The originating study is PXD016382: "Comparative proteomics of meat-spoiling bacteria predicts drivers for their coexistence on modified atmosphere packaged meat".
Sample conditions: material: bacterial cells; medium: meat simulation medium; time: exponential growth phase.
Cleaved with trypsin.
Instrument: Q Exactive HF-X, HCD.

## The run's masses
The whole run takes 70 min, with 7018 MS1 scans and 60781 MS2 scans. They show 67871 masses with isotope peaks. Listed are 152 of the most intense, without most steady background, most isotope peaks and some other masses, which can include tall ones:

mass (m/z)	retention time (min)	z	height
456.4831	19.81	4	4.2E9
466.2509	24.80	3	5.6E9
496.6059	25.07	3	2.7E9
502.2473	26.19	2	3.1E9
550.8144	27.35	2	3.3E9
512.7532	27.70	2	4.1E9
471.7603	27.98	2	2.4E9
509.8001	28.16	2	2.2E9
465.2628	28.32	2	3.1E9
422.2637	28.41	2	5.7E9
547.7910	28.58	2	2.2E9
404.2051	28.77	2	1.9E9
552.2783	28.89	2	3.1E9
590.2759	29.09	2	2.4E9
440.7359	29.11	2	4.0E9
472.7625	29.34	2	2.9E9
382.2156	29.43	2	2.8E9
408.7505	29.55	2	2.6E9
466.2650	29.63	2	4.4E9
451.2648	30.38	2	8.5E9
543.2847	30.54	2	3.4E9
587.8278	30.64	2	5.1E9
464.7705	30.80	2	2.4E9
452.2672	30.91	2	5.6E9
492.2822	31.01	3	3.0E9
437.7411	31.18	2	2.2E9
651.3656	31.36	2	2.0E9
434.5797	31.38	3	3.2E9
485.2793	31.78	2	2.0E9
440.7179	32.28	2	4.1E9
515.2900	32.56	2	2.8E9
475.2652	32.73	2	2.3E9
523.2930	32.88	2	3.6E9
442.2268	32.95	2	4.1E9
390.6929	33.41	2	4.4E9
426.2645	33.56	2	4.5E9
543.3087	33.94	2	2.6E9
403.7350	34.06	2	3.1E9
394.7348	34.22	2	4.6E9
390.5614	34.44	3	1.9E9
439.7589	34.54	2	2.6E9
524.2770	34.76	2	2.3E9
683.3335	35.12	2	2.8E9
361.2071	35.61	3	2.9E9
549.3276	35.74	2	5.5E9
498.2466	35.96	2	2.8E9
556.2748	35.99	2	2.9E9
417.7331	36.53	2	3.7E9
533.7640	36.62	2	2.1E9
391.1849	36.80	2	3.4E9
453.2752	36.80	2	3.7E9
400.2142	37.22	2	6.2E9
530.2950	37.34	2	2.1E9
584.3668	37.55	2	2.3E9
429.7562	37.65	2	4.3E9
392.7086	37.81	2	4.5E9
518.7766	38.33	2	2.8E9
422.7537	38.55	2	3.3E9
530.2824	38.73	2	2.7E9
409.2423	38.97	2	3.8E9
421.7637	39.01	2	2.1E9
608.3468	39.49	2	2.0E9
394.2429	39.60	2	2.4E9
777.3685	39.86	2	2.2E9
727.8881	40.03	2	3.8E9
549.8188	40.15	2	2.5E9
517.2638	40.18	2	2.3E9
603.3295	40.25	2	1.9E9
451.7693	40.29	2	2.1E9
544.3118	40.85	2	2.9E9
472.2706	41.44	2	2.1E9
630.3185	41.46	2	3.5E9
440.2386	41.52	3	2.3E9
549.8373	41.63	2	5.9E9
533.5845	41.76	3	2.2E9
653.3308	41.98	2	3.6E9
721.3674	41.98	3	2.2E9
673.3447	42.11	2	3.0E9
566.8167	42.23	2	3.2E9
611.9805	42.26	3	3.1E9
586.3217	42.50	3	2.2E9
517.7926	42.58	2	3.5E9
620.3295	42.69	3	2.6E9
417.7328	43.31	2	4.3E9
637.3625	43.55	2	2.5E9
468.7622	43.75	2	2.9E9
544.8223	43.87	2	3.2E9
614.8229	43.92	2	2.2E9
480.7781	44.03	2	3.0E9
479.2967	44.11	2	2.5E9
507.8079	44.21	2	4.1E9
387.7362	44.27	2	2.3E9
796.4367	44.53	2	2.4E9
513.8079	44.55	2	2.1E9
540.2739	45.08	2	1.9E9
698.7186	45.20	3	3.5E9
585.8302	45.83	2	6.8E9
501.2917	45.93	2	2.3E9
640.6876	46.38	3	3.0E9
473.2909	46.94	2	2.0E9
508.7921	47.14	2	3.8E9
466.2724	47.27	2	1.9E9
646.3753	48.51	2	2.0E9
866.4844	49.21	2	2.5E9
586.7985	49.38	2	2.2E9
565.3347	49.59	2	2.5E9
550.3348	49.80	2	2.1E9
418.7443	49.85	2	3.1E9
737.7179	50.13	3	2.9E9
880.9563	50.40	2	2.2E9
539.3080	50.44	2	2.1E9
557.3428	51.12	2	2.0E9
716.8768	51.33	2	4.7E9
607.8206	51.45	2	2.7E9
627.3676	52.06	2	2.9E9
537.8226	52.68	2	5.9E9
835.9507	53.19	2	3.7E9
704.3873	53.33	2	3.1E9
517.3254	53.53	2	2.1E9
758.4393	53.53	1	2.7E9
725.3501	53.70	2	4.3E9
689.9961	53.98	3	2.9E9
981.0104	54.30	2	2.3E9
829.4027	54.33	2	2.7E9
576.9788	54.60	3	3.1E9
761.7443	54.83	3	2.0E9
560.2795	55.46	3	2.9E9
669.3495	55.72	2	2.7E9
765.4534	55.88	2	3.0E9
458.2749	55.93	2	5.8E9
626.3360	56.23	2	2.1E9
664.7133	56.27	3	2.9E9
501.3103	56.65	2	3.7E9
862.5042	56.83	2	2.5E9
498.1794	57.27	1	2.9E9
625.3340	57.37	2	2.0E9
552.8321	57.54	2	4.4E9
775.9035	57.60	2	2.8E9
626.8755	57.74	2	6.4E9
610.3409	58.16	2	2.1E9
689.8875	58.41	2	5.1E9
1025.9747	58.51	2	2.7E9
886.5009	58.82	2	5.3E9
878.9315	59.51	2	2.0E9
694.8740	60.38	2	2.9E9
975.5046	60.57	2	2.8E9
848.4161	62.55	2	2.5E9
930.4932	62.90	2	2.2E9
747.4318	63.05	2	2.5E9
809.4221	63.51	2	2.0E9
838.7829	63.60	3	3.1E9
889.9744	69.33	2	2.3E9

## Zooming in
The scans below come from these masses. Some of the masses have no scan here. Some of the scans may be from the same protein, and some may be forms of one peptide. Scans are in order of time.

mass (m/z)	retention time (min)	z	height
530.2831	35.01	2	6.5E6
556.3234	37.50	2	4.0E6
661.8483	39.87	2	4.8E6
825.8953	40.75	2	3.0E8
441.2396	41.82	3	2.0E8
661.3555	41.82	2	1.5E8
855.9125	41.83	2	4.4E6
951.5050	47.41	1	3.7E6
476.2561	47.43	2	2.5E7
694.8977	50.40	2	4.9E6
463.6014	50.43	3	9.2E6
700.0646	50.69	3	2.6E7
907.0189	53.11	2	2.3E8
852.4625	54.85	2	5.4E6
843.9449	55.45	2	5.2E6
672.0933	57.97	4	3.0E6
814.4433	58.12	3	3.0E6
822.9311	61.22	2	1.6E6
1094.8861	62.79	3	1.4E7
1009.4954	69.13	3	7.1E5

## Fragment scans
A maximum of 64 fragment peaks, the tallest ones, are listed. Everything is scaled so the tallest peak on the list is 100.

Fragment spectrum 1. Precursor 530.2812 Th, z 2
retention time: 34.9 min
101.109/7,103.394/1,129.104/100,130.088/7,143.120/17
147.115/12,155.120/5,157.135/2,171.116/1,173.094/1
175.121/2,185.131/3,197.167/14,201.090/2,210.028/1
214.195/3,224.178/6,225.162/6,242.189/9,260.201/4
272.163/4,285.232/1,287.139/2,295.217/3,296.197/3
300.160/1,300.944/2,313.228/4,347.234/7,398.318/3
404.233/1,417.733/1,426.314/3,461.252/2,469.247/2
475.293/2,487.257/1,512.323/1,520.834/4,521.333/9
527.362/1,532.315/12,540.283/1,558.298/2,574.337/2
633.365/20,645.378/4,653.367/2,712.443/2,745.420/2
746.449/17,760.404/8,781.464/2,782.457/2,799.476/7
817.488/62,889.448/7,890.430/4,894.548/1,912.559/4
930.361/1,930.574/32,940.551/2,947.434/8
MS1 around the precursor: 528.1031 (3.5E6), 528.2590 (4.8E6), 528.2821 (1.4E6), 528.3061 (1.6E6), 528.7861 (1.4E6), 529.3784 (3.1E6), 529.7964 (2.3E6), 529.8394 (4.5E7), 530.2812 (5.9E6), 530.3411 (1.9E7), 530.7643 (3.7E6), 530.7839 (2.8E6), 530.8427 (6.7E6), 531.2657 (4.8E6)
Best match: (+57.02)-IEDALNATR - 40%
From: Chaperonin GroEL (groL, A0AB35G257), if the peptide is right
Peak assignments: 143.12 [a1], 760.40 [y7], 889.45 [y8], 272.16 [a2], 645.38 [y6], 175.12 [y1], 574.34 [y5], 461.25 [y4], 171.12 [b1], 300.16 [b2]

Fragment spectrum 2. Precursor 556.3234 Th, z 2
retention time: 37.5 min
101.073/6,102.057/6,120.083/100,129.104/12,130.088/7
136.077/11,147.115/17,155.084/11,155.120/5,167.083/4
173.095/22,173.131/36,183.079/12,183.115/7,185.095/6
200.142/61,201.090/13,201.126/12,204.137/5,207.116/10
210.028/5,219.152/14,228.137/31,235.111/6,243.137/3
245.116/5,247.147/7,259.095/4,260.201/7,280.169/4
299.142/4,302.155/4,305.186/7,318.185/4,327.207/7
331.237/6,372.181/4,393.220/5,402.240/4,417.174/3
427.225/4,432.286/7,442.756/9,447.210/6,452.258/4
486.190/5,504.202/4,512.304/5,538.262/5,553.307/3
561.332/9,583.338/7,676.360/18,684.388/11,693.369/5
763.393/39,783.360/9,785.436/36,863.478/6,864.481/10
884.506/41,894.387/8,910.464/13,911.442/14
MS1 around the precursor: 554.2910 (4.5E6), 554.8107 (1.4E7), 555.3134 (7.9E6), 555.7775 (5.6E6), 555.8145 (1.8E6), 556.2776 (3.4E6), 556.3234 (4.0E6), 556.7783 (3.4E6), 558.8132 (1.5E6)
Best match: NIVTTAHISR - 99%
From: TetR/AcrR family transcriptional regulator (KII88_06100, A0AB35G0H9)
Peak assignments: 200.14 [a2], 884.51 [y8], 785.44 [y7], 228.14 [b2], 684.39 [y6], 442.76 [y8^2], 327.21 [b3], 583.34 [y5], 512.30 [y4], 393.22 [y7^2]

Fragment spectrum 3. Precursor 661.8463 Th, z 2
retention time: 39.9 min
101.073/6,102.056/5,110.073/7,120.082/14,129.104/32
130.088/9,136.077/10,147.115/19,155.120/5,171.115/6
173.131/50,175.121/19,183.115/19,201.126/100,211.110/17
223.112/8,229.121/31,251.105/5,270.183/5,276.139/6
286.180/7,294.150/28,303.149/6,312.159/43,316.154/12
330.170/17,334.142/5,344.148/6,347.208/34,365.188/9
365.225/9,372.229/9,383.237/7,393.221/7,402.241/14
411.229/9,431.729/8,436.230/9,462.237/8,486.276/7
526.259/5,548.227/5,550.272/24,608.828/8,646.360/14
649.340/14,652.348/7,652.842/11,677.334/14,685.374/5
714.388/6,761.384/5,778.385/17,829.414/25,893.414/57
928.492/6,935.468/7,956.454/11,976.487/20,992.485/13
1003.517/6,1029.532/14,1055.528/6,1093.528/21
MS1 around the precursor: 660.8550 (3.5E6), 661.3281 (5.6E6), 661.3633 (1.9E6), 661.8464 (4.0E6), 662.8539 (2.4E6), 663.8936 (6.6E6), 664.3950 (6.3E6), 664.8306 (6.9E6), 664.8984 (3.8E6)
Best match: YRIEDALN(+0.98)ATR - 99%
From: Chaperonin GroEL (groL, A0AB35G257)
Peak assignments: 347.21 [y3], 976.49 [b8], 175.12 [y1], 677.33 [b5], 646.36 [y6], 649.34 [a5], 652.84 [precursor-18^2], 136.08 [imm(Y)], 462.24 [y4], 303.15 [b2-17], 1003.52 [y9], 102.06 [imm(E)], 761.38 [y7]

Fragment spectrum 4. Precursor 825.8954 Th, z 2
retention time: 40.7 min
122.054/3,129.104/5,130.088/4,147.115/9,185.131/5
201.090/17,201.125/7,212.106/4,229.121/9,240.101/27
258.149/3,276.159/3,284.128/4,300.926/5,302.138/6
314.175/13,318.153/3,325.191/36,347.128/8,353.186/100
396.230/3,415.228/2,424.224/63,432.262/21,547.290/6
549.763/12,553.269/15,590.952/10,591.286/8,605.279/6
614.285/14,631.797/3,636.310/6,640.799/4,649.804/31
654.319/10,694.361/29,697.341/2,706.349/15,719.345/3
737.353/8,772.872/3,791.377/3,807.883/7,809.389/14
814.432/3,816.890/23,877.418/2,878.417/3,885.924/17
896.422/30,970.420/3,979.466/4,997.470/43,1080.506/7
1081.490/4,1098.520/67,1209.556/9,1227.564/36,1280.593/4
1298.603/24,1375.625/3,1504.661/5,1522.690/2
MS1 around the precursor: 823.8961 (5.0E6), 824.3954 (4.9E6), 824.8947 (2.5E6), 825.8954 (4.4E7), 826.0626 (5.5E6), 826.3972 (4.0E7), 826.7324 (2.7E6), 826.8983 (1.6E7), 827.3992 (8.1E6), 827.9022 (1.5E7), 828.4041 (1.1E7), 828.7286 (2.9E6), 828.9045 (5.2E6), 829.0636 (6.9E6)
Best match: (-17.03)-QQIAETTSDFDREK - 99%
From: Chaperonin GroEL (groL, A0AB35G257)
Peak assignments: 353.19 [b3], 1098.52 [y9], 424.22 [b4], 997.47 [y8], 325.19 [a3], 1227.56 [y10], 649.80 [y11^2], 896.42 [y7], 694.36 [y5], 240.10 [b2], 1298.60 [y11], 816.89 [precursor-18^2], 432.26 [y3], 201.09 [int(AE)], 706.35 [y12^2], 553.27 [b5], 614.29 [y10^2], 809.39 [y6], 314.18 [int(IAE)], 549.76 [y9^2], 654.32 [b6], 147.12 [y1], 1209.56 [y10-18], 737.35 [b7-18], 1080.51 [y9-18], 605.28 [y10-18^2], 547.29 [y4], 636.31 [b6-18], 302.14 [int(AET)], 185.13 [int(IA)], 1504.66 [b13], 129.10 [y1-18], 979.47 [y8-18], 1081.49 [y9-17], 1280.59 [y11-18], 212.11 [a2], 130.09 [y1-17], 640.80 [y11-18^2], 284.13 [int(AET-18)], 276.16 [y2], 258.15 [y2-18], 396.23 [a4], 878.42 [y7-18], 791.38 [y6-18], 1375.63 [b12], 697.34 [y12-18^2]

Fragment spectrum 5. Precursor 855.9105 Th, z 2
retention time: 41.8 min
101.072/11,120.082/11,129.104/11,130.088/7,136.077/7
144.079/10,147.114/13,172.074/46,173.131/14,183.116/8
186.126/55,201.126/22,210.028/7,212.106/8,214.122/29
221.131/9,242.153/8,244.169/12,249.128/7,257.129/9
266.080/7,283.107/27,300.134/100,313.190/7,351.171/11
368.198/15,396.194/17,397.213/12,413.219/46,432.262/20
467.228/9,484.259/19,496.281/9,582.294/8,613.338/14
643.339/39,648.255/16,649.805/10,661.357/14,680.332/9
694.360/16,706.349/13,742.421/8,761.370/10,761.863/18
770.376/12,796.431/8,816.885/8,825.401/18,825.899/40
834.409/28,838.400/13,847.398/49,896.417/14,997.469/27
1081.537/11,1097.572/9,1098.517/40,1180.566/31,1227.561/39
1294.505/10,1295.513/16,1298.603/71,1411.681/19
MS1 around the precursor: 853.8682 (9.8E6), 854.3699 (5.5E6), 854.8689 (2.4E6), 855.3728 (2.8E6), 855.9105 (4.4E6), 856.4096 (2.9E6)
Against scan 4, this peptide measures about 60.03 Da heavier. The peaks in common include scan 4's y5, y7, y8, y9, y10, y11, y11^2 and y12^2. Moved by the same mass: that scan's b2 to 300.13, b3 to 413.22, b4 to 484.26.
Best match: (+43.01)-QQIAETTSDFDREK - 90%
From: Chaperonin GroEL (groL, A0AB35G257)
Peak assignments: 300.13 [b2], 1298.60 [y11], 847.40 [precursor-17^2], 413.22 [b3], 172.07 [b1], 1098.52 [y9], 1227.56 [y10], 997.47 [y8], 283.11 [b2-17], 432.26 [y3], 1411.68 [y12], 484.26 [b4], 761.86 [y13-17^2], 396.19 [b3-17], 694.36 [y5], 896.42 [y7], 147.11 [y1], 706.35 [y12^2], 770.38 [y13^2], 101.07 [imm(Q)], 129.10 [y1-18], 120.08 [imm(F)], 649.81 [y11^2], 144.08 [a1], 761.37 [y13-18^2], 467.23 [b4-17], 242.15 [int(QI)], 313.19 [int(QIA)], 130.09 [y1-17]

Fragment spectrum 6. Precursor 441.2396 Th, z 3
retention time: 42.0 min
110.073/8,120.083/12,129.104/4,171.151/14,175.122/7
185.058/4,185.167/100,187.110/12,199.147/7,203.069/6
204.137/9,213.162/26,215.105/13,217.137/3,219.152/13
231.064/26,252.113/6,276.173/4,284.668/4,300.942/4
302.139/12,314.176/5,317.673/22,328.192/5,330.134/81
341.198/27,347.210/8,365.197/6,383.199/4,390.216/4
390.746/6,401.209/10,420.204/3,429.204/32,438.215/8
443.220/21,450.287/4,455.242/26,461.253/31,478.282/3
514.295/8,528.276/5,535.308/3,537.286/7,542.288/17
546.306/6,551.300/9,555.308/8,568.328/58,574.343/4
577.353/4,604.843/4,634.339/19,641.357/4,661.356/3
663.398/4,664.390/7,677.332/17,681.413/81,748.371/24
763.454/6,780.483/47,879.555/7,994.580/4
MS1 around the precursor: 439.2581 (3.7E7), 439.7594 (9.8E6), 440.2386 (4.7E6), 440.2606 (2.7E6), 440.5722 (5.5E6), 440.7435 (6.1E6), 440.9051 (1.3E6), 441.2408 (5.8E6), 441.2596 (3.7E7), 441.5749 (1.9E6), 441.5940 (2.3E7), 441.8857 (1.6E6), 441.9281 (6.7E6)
Relative to scan 3, the neutral mass is about 0.98 Da lighter. Recurring here: that scan's b5, y1 and y3. Shifted by that mass: that scan's y4 to 461.25.
Best match: YRIEDALNATR - 90%
From: Chaperonin GroEL (groL, A0AB35G257)
Peak assignments: 461.25 [y4], 748.37 [b6], 677.33 [b5], 347.21 [y3], 175.12 [y1], 574.34 [y5], 276.17 [y2], 661.36 [precursor^2], 217.14 [b3^2]
Probably co-isolated: LVDDVVIINHGK (3+, m/z 441.26): 204.14 [y2], 213.16 [b2], 328.19 [b3], 341.20 [y3], 443.22 [b4], 455.24 [y4], 542.29 [b5], 568.33 [y5], 641.36 [b6], 681.41 [y6], 780.48 [y7], 879.56 [y8], 994.58 [y9]

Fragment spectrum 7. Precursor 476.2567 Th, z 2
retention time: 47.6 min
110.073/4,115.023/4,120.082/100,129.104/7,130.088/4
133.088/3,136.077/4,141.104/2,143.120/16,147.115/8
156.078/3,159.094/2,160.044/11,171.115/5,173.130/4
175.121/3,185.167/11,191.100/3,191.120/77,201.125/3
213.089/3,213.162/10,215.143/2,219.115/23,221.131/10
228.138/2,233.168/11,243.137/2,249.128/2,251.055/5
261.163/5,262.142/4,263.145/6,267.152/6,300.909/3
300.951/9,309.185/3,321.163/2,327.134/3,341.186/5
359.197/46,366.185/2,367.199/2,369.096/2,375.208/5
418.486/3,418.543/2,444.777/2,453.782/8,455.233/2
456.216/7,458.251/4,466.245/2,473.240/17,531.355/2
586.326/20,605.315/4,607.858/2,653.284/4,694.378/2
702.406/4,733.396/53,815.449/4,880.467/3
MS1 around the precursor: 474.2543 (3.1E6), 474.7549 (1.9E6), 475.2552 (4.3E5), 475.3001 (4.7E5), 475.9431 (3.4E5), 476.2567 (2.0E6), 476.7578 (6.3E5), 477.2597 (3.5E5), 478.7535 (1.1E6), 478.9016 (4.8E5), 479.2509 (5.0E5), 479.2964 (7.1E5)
Best match: AFFLNPDK - 99%
From: TetR/AcrR family transcriptional regulator (KII88_06100, A0AB35G0H9)
Peak assignments: 120.08 [imm(F)], 191.12 [a2], 733.40 [y6], 359.20 [y3], 219.12 [b2], 586.33 [y5], 473.24 [y4], 233.17 [int(FL-28)], 147.12 [y1], 456.22 [y4-17], 129.10 [y1-18], 375.21 [int(FLN)], 341.19 [y3-18], 261.16 [int(FL)], 262.14 [y2], 130.09 [y1-17], 327.13 [int(NPD)], 213.09 [int(PD)], 880.47 [y7], 367.20 [y6^2], 366.19 [b3], 455.23 [y4-18], 228.14 [int(LN)]

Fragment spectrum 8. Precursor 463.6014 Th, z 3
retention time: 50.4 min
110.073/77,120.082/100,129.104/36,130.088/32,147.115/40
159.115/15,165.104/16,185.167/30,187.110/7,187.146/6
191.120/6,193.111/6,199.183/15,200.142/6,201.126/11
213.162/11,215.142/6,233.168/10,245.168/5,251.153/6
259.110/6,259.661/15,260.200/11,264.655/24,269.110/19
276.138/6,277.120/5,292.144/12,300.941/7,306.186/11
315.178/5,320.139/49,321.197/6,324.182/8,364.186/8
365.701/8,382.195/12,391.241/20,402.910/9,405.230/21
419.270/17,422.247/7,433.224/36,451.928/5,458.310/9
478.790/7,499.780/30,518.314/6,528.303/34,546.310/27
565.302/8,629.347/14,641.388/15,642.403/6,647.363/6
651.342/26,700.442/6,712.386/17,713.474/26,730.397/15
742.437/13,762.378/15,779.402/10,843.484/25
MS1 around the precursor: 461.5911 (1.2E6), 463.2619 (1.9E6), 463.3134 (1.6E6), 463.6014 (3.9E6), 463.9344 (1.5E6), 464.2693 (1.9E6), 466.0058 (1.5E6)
Best match: (-17.03)-QAHIITTLHMLK - 99%
From: TetR/AcrR family transcriptional regulator (KII88_06100, A0AB35G0H9)
Peak assignments: 110.07 [imm(H)], 320.14 [b3], 147.12 [y1], 129.10 [y1-18], 433.22 [b4], 528.30 [y4], 130.09 [y1-17], 499.78 [b9^2], 546.31 [b5], 843.48 [y7], 264.66 [y4^2], 405.23 [a4], 391.24 [y3], 269.11 [int(HM)], 730.40 [b7-18], 641.39 [y5], 629.35 [b6-18], 742.44 [y6], 382.20 [int(LHM)], 292.14 [a3], 260.20 [y2], 402.91 [y10^3], 565.30 [b10^2], 324.18 [b6^2], 365.70 [b7-18^2], 478.79 [y8^2], 422.25 [y7^2], 187.15 [int(IT-28)], 215.14 [int(IT)], 518.31 [a5], 251.15 [int(HI)], 647.36 [b6], 321.20 [y5^2], 315.18 [b6-18^2]

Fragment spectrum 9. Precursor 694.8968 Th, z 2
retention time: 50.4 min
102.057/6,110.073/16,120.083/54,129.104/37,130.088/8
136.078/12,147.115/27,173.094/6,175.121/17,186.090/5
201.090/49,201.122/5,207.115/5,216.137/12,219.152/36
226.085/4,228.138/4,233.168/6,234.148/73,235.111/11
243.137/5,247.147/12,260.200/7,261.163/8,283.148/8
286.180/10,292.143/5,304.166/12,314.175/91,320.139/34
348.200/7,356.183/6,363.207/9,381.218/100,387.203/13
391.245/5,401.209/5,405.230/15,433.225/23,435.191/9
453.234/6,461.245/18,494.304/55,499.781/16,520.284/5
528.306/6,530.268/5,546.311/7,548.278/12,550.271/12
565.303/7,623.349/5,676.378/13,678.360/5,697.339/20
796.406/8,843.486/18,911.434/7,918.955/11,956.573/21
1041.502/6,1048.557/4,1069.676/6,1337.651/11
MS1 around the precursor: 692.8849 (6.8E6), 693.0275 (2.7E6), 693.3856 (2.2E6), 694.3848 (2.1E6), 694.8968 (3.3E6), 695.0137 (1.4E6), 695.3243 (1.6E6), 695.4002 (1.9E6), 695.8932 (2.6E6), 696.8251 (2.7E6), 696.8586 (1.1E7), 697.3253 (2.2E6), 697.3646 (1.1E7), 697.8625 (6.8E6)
The same neutral mass as scan 8, at another charge and at about the same time. The peaks in common include that scan's b5, b9^2, b10^2, y1, y2, y3, y4 and y7.
Best match: (-17.03)-QAHIITTLHMLK - 99%
From: TetR/AcrR family transcriptional regulator (KII88_06100, A0AB35G0H9)
Peak assignments: 129.10 [y1-18], 320.14 [b3], 147.12 [y1], 433.23 [b4], 956.57 [y8], 843.49 [y7], 499.78 [b9^2], 110.07 [imm(H)], 405.23 [a4], 363.21 [y6-17^2], 130.09 [y1-17], 546.31 [b5], 565.30 [b10^2], 260.20 [y2], 528.31 [y4], 292.14 [a3], 391.25 [y3]
Probably co-isolated: FVGQGEKPTDLDVFYPDR (3+, m/z 695.02): 175.12 [y1], 247.15 [b2], 387.20 [y3], 550.27 [y4], 697.34 [y5], 796.41 [y6], 911.43 [y7], 1337.65 [y11]

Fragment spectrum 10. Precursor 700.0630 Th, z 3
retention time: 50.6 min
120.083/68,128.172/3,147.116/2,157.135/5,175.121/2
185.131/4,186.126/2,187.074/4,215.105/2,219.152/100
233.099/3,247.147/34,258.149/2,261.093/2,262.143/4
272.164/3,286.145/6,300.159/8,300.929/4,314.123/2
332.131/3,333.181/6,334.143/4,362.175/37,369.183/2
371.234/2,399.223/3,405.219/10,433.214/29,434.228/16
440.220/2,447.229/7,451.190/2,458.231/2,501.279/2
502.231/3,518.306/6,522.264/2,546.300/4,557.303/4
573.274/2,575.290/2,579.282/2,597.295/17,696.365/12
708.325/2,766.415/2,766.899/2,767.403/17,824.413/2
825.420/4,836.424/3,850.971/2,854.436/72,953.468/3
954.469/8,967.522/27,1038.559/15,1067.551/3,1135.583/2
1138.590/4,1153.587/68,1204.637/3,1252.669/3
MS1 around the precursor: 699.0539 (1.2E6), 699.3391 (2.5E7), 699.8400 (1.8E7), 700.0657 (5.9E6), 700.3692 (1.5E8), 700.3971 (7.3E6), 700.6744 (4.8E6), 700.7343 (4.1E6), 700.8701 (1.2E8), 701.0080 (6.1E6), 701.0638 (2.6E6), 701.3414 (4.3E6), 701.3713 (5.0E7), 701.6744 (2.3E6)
Best match: LAGGVAVINVGAATETELKER - 60%
From: Chaperonin GroEL (groL, A0AB35G257), if the peptide is right
Peak assignments: 157.14 [a2], 185.13 [b2], 1204.64 [y11], 850.97 [y16^2], 175.12 [y1]

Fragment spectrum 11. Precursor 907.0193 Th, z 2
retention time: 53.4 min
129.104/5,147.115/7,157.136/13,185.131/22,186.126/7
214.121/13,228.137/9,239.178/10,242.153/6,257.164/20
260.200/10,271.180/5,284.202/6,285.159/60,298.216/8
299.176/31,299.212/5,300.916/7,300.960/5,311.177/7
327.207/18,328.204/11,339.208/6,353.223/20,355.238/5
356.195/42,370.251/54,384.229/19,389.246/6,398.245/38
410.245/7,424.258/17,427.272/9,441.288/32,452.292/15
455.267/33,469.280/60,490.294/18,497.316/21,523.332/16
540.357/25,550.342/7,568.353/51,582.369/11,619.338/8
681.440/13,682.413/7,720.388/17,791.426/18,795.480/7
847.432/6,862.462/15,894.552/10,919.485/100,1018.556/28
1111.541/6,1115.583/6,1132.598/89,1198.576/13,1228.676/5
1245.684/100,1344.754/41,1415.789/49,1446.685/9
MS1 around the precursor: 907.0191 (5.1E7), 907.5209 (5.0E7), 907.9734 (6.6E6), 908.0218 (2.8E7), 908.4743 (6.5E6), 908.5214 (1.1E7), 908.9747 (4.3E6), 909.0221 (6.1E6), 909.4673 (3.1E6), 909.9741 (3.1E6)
Best match: LAGGVAVINVGAATETELK - 99%
From: Chaperonin GroEL (groL, A0AB35G257)
Peak assignments: 919.49 [y9], 1245.68 [y12], 1132.60 [y11], 285.16 [int(AGGV)], 469.28 [b6], 370.25 [a5], 568.35 [b7], 1415.79 [y14], 1344.75 [y13], 398.25 [b5], 441.29 [a6], 299.18 [b4], 1018.56 [y10], 540.36 [a7], 185.13 [b2], 384.23 [int(INVG)], 791.43 [y7], 490.29 [y4], 327.21 [int(VIN)], 720.39 [y6], 862.46 [y8], 157.14 [a2], 214.12 [int(NV)], 681.44 [b8], 894.55 [b10], 260.20 [y2], 228.14 [int(IN)], 619.34 [y5], 550.34 [b7-18], 186.13 [int(NV-28)], 147.12 [y1], 795.48 [b9], 1115.58 [y11-17], 389.25 [y3], 284.20 [int(AVI)], 242.15 [b3], 271.18 [a4], 129.10 [y1-18]
Probably co-isolated: IALATFSTYTQEQVDK (2+, m/z 907.97): 298.22 [b3], 847.43 [y7], 1111.54 [y9], 1198.58 [y10], 1446.69 [y12]

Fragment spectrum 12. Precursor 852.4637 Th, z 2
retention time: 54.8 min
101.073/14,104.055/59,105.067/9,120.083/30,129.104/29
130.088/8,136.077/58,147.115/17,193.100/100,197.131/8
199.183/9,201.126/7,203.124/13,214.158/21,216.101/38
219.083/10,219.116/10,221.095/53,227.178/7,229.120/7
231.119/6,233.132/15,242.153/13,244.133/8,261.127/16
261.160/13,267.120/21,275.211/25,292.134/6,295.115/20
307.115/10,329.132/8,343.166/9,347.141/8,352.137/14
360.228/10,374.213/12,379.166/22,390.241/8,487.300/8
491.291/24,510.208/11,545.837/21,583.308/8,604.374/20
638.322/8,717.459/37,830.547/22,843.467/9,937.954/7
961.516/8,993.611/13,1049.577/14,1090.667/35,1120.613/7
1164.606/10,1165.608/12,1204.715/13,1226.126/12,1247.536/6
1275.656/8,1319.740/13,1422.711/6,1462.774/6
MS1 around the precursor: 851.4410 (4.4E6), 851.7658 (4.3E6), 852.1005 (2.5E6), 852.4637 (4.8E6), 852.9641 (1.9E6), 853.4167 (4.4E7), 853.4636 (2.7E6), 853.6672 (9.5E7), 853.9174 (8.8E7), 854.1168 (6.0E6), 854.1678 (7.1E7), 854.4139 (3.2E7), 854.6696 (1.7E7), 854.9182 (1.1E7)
Best match: QIVENAGFEGSVIVNK - 90%
From: Chaperonin GroEL (groL, A0AB35G257)
Peak assignments: 120.08 [imm(F)], 129.10 [y1-18], 214.16 [a2], 147.12 [y1], 1049.58 [y10], 101.07 [a1], 242.15 [b2], 261.16 [y2], 360.23 [y3], 638.32 [b6-17], 244.13 [y2-17], 130.09 [y1-17], 1120.61 [y11], 1462.77 [y14]

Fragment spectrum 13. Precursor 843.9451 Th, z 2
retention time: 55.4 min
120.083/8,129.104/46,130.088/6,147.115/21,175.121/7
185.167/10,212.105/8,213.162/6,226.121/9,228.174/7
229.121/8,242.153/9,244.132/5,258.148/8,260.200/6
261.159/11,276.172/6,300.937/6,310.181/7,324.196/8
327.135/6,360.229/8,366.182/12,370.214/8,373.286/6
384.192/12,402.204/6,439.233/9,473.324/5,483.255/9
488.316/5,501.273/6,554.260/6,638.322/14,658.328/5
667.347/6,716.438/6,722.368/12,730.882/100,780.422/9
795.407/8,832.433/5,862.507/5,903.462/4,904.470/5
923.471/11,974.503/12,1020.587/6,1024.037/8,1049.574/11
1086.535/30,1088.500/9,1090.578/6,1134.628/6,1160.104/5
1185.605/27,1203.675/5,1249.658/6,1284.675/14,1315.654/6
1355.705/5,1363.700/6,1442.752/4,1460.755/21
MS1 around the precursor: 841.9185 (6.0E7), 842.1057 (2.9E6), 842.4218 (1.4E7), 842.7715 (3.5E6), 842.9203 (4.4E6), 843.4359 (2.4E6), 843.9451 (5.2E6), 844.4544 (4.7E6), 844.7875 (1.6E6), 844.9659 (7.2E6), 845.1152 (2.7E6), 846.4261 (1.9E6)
Best match: GSVSAVVYQQLDYTR isolated at M+1 - 90%
From: D-2-hydroxyacid dehydrogenase (KII88_01700, A0AB35FX83)
Peak assignments: 1086.54 [y8], 1185.61 [y9], 1284.68 [y10], 384.19 [b5-18], 923.47 [y7], 439.23 [y3], 226.12 [b3-18], 483.26 [b6-18], 795.41 [y6], 258.15 [int(VSA)], 370.21 [int(QQL)], 175.12 [y1], 667.35 [y5], 554.26 [y4], 402.20 [b5], 501.27 [b6], 276.17 [y2], 244.13 [b3], 1355.71 [y11], 1442.75 [y12]
Probably co-isolated: KVPNDNSANLFDLIK (2+, m/z 844.47): 147.12 [y1], 228.17 [b2], 260.20 [y2], 373.29 [y3], 488.32 [y4], 1020.59 [y9], 1134.63 [y10], 1249.66 [y11], 1363.70 [y12], 1460.76 [y13]

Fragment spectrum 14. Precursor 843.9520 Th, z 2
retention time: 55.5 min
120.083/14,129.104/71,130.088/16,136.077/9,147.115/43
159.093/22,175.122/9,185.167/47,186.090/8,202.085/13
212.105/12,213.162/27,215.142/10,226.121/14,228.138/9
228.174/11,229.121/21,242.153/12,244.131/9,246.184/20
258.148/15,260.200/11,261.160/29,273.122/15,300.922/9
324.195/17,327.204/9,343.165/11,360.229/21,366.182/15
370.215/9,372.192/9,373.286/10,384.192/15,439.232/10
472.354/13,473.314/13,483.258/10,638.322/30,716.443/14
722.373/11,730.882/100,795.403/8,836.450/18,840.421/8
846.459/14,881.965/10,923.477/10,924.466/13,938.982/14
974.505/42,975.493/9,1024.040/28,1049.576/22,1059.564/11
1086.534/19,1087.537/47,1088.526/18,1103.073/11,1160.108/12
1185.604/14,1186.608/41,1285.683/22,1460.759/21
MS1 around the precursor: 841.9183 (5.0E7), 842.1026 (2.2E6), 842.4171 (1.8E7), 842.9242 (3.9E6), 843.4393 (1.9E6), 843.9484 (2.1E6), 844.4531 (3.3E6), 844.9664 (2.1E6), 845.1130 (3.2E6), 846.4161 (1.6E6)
Relative to scan 12, the neutral mass is about 17.02 Da lighter. Recurring here: that scan's y1, y2, y3 and y10.
Best match: (-17.03)-QIVENAGFEGSVIVNK - 90%
From: Chaperonin GroEL (groL, A0AB35G257)
Peak assignments: 129.10 [y1-18], 147.12 [y1], 638.32 [b6], 261.16 [y2], 1049.58 [y10], 360.23 [y3], 324.20 [b3], 130.09 [y1-17], 120.08 [imm(F)], 716.44 [y7], 473.31 [y4], 244.13 [y2-17]

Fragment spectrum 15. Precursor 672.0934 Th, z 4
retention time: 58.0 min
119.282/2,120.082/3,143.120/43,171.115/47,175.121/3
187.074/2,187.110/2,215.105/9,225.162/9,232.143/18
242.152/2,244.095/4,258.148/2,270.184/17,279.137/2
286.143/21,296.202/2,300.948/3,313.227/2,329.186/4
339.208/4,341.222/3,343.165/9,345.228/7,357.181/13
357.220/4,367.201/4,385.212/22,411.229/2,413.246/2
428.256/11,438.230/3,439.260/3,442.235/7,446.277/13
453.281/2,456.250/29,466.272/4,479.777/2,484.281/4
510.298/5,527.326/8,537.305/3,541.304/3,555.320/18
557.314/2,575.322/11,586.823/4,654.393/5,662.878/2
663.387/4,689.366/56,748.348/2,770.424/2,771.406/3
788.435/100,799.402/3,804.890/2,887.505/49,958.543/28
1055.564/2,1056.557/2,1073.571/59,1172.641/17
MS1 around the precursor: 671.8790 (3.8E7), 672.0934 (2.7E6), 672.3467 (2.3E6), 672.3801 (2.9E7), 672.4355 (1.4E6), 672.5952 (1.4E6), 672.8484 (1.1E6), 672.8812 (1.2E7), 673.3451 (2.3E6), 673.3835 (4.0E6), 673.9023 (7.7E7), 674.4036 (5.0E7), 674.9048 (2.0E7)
Best match: unknown

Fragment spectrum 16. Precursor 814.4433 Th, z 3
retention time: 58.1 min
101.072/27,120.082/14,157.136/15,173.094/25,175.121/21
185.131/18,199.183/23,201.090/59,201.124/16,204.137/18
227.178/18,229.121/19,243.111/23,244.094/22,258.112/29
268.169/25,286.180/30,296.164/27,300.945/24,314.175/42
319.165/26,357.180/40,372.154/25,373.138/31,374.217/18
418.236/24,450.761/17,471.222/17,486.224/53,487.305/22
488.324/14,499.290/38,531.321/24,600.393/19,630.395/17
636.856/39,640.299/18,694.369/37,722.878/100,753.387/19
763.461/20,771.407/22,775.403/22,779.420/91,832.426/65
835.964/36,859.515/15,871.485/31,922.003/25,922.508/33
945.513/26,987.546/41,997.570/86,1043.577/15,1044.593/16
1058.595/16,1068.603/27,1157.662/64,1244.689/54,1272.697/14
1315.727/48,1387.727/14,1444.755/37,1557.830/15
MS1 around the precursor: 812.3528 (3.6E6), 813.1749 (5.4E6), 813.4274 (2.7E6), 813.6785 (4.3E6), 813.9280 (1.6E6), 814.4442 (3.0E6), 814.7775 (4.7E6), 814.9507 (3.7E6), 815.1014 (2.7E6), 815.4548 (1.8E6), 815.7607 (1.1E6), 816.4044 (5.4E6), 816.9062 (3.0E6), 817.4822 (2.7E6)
Best match: no peptide assigned

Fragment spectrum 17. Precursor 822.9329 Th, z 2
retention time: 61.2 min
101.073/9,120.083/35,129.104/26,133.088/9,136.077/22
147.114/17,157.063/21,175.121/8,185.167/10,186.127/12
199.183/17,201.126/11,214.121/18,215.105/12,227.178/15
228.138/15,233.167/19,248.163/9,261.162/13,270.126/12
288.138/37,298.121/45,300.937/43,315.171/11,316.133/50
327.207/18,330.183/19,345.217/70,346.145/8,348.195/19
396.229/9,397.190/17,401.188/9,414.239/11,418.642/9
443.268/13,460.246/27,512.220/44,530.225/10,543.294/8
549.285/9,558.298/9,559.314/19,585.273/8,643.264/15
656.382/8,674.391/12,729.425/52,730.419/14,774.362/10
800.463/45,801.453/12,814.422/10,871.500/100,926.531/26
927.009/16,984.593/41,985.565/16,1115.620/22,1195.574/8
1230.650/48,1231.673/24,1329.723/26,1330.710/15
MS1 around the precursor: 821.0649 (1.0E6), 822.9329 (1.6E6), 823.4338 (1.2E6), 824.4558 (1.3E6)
Best match: EWVDMIAAGIVDPTK - 99%
From: Chaperonin GroEL (groL, A0AB35G257)
Peak assignments: 871.50 [y9], 345.22 [y3], 729.43 [y7], 316.13 [b2], 1230.65 [y12], 298.12 [b2-18], 800.46 [y8], 512.22 [b4-18], 984.59 [y10], 288.14 [a2], 460.25 [y4], 1329.72 [y13], 129.10 [y1-18], 1115.62 [y11], 559.31 [y5], 327.21 [y3-18], 147.11 [y1], 397.19 [b3-18], 643.26 [b5-18], 215.11 [int(VD)], 530.23 [b4], 774.36 [b6], 814.42 [precursor-17^2], 248.16 [y2], 401.19 [int(WVD)], 346.15 [int(VDM)]

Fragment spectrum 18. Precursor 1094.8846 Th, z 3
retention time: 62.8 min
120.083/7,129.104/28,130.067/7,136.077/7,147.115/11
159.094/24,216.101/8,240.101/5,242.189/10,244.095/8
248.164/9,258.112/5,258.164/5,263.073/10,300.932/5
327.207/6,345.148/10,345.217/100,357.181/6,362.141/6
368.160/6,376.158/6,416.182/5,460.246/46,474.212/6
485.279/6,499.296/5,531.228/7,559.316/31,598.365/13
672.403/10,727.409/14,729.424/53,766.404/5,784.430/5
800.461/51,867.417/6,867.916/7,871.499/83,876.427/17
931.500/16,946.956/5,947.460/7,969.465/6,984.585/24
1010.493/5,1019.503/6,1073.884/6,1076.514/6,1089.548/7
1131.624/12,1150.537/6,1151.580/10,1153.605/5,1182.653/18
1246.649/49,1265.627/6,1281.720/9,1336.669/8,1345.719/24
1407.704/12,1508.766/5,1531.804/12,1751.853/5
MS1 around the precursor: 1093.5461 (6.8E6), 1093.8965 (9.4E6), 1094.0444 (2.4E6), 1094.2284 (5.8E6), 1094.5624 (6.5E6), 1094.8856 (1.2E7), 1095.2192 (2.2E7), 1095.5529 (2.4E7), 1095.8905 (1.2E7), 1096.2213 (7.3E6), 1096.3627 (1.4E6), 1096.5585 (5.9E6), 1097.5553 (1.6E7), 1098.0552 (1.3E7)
Relative to scan 17, the neutral mass is about 1637.78 Da heavier. The peaks in common include scan 17's y2, y3, y4, y5, y7, y8, y9 and y10.
Best match: LKEQVEGFGYNAATNEWVDM(+15.99)IAAGIVDPTK - 99%
From: Chaperonin GroEL (groL, A0AB35G257)
Peak assignments: 345.22 [y3], 871.50 [y9], 729.42 [y7], 800.46 [y8], 1246.65 [y12], 460.25 [y4], 559.32 [y5], 129.10 [y1-18], 984.59 [y10], 1345.72 [y13], 159.09 [imm(W)], 1182.65 [y12-64], 876.43 [b16^2], 931.50 [b8], 727.41 [b6], 598.37 [b5], 1531.80 [y14], 1131.62 [y11], 1407.70 [b13], 147.12 [y1], 1151.58 [b10], 672.40 [y6], 263.07 [int(DM(+15.99))], 242.19 [b2], 1281.72 [y13-64], 248.16 [y2], 244.10 [int(NE)], 216.10 [int(TN)], 1336.67 [b12], 120.08 [imm(F)], 867.92 [b16-17^2], 136.08 [imm(Y)], 531.23 [int(TNEW)], 1265.63 [b11], 357.18 [int(EQV)], 485.28 [int(KEQV)], 362.14 [int(VDM(+15.99))], 327.21 [y3-18], 376.16 [int(DM(+15.99)I)], 1076.51 [b19^2], 969.47 [b17^2], 867.42 [b16-18^2], 766.40 [y14^2], 1010.49 [b18-17^2], 784.43 [b7], 1751.85 [b16], 240.10 [int(EQ-18)], 499.30 [b4], 1508.77 [b14], 416.18 [int(ATNE)], 258.11 [int(EQ)]

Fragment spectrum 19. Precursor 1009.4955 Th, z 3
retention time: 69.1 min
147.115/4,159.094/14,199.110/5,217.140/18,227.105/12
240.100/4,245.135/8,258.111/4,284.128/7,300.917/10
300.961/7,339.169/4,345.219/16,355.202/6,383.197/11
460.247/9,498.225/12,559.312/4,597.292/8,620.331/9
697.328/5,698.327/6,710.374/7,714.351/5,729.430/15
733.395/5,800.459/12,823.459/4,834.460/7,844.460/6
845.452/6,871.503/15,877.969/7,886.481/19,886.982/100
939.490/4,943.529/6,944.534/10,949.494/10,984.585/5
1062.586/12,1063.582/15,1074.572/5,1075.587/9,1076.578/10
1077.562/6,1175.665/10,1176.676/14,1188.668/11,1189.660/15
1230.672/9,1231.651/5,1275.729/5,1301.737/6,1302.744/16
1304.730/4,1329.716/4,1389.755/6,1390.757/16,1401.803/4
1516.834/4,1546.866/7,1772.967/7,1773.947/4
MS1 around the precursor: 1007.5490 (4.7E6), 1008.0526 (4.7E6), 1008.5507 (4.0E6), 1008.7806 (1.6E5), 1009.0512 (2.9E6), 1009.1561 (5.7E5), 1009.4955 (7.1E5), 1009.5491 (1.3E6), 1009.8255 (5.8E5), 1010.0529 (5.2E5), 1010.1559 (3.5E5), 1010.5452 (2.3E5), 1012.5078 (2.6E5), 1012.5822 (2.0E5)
Best match: EQVEGFGYNAATNEWVDMIAAGIVDPTK isolated at M+1 - 85%
From: Chaperonin GroEL (groL, A0AB35G257)
Peak assignments: 345.22 [y3], 871.50 [y9], 729.43 [y7], 159.09 [imm(W)], 800.46 [y8], 1230.67 [y12], 460.25 [y4], 984.59 [y10], 559.31 [y5], 240.10 [b2-18], 147.12 [y1], 1329.72 [y13], 258.11 [b2], 339.17 [b3-18]

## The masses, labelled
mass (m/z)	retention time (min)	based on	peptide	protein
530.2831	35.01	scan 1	(+57.02)-IEDALNATR (only a guess)	groL, if the peptide is right
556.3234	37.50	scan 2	NIVTTAHISR	TetR/AcrR family transcriptional regulator (A0AB35G0H9)
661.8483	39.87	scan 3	YRIEDALN(+0.98)ATR	groL
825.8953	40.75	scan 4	(-17.03)-QQIAETTSDFDREK	groL
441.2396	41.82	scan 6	YRIEDALNATR	groL
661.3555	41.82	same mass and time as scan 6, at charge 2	YRIEDALNATR	groL
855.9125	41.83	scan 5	(+43.01)-QQIAETTSDFDREK	groL
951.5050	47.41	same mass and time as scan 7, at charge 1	AFFLNPDK	TetR/AcrR family transcriptional regulator (A0AB35G0H9)
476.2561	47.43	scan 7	AFFLNPDK	TetR/AcrR family transcriptional regulator (A0AB35G0H9)
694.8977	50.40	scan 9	(-17.03)-QAHIITTLHMLK	TetR/AcrR family transcriptional regulator (A0AB35G0H9)
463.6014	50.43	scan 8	(-17.03)-QAHIITTLHMLK	TetR/AcrR family transcriptional regulator (A0AB35G0H9)
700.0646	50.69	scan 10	LAGGVAVINVGAATETELKER (uncertain)	groL, if the peptide is right
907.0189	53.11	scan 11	LAGGVAVINVGAATETELK	groL
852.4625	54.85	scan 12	QIVENAGFEGSVIVNK	groL
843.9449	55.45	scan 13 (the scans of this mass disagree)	GSVSAVVYQQLDYTR isolated at M+1	D-2-hydroxyacid dehydrogenase (A0AB35FX83)
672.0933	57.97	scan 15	unknown	-
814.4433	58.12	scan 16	unknown	-
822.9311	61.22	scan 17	EWVDMIAAGIVDPTK	groL
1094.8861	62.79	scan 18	LKEQVEGFGYNAATNEWVDM(+15.99)IAAGIVDPTK	groL
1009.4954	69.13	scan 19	EQVEGFGYNAATNEWVDMIAAGIVDPTK isolated at M+1	groL

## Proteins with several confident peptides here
- Scans 2, 7, 8 and 9: 3 peptides of TetR/AcrR family transcriptional regulator (KII88_06100, A0AB35G0H9). These scans cover residues 37-46 and 150-169 of its 175 residues.
- Scans 3, 4, 5, 6, 11, 12, 14, 17, 18 and 19: 7 peptides of Chaperonin GroEL (groL, A0AB35G257). These scans cover residues 349-362, 370-388, 392-402 and 450-495 of its 539 residues. Scans 1 and 10 may belong here too.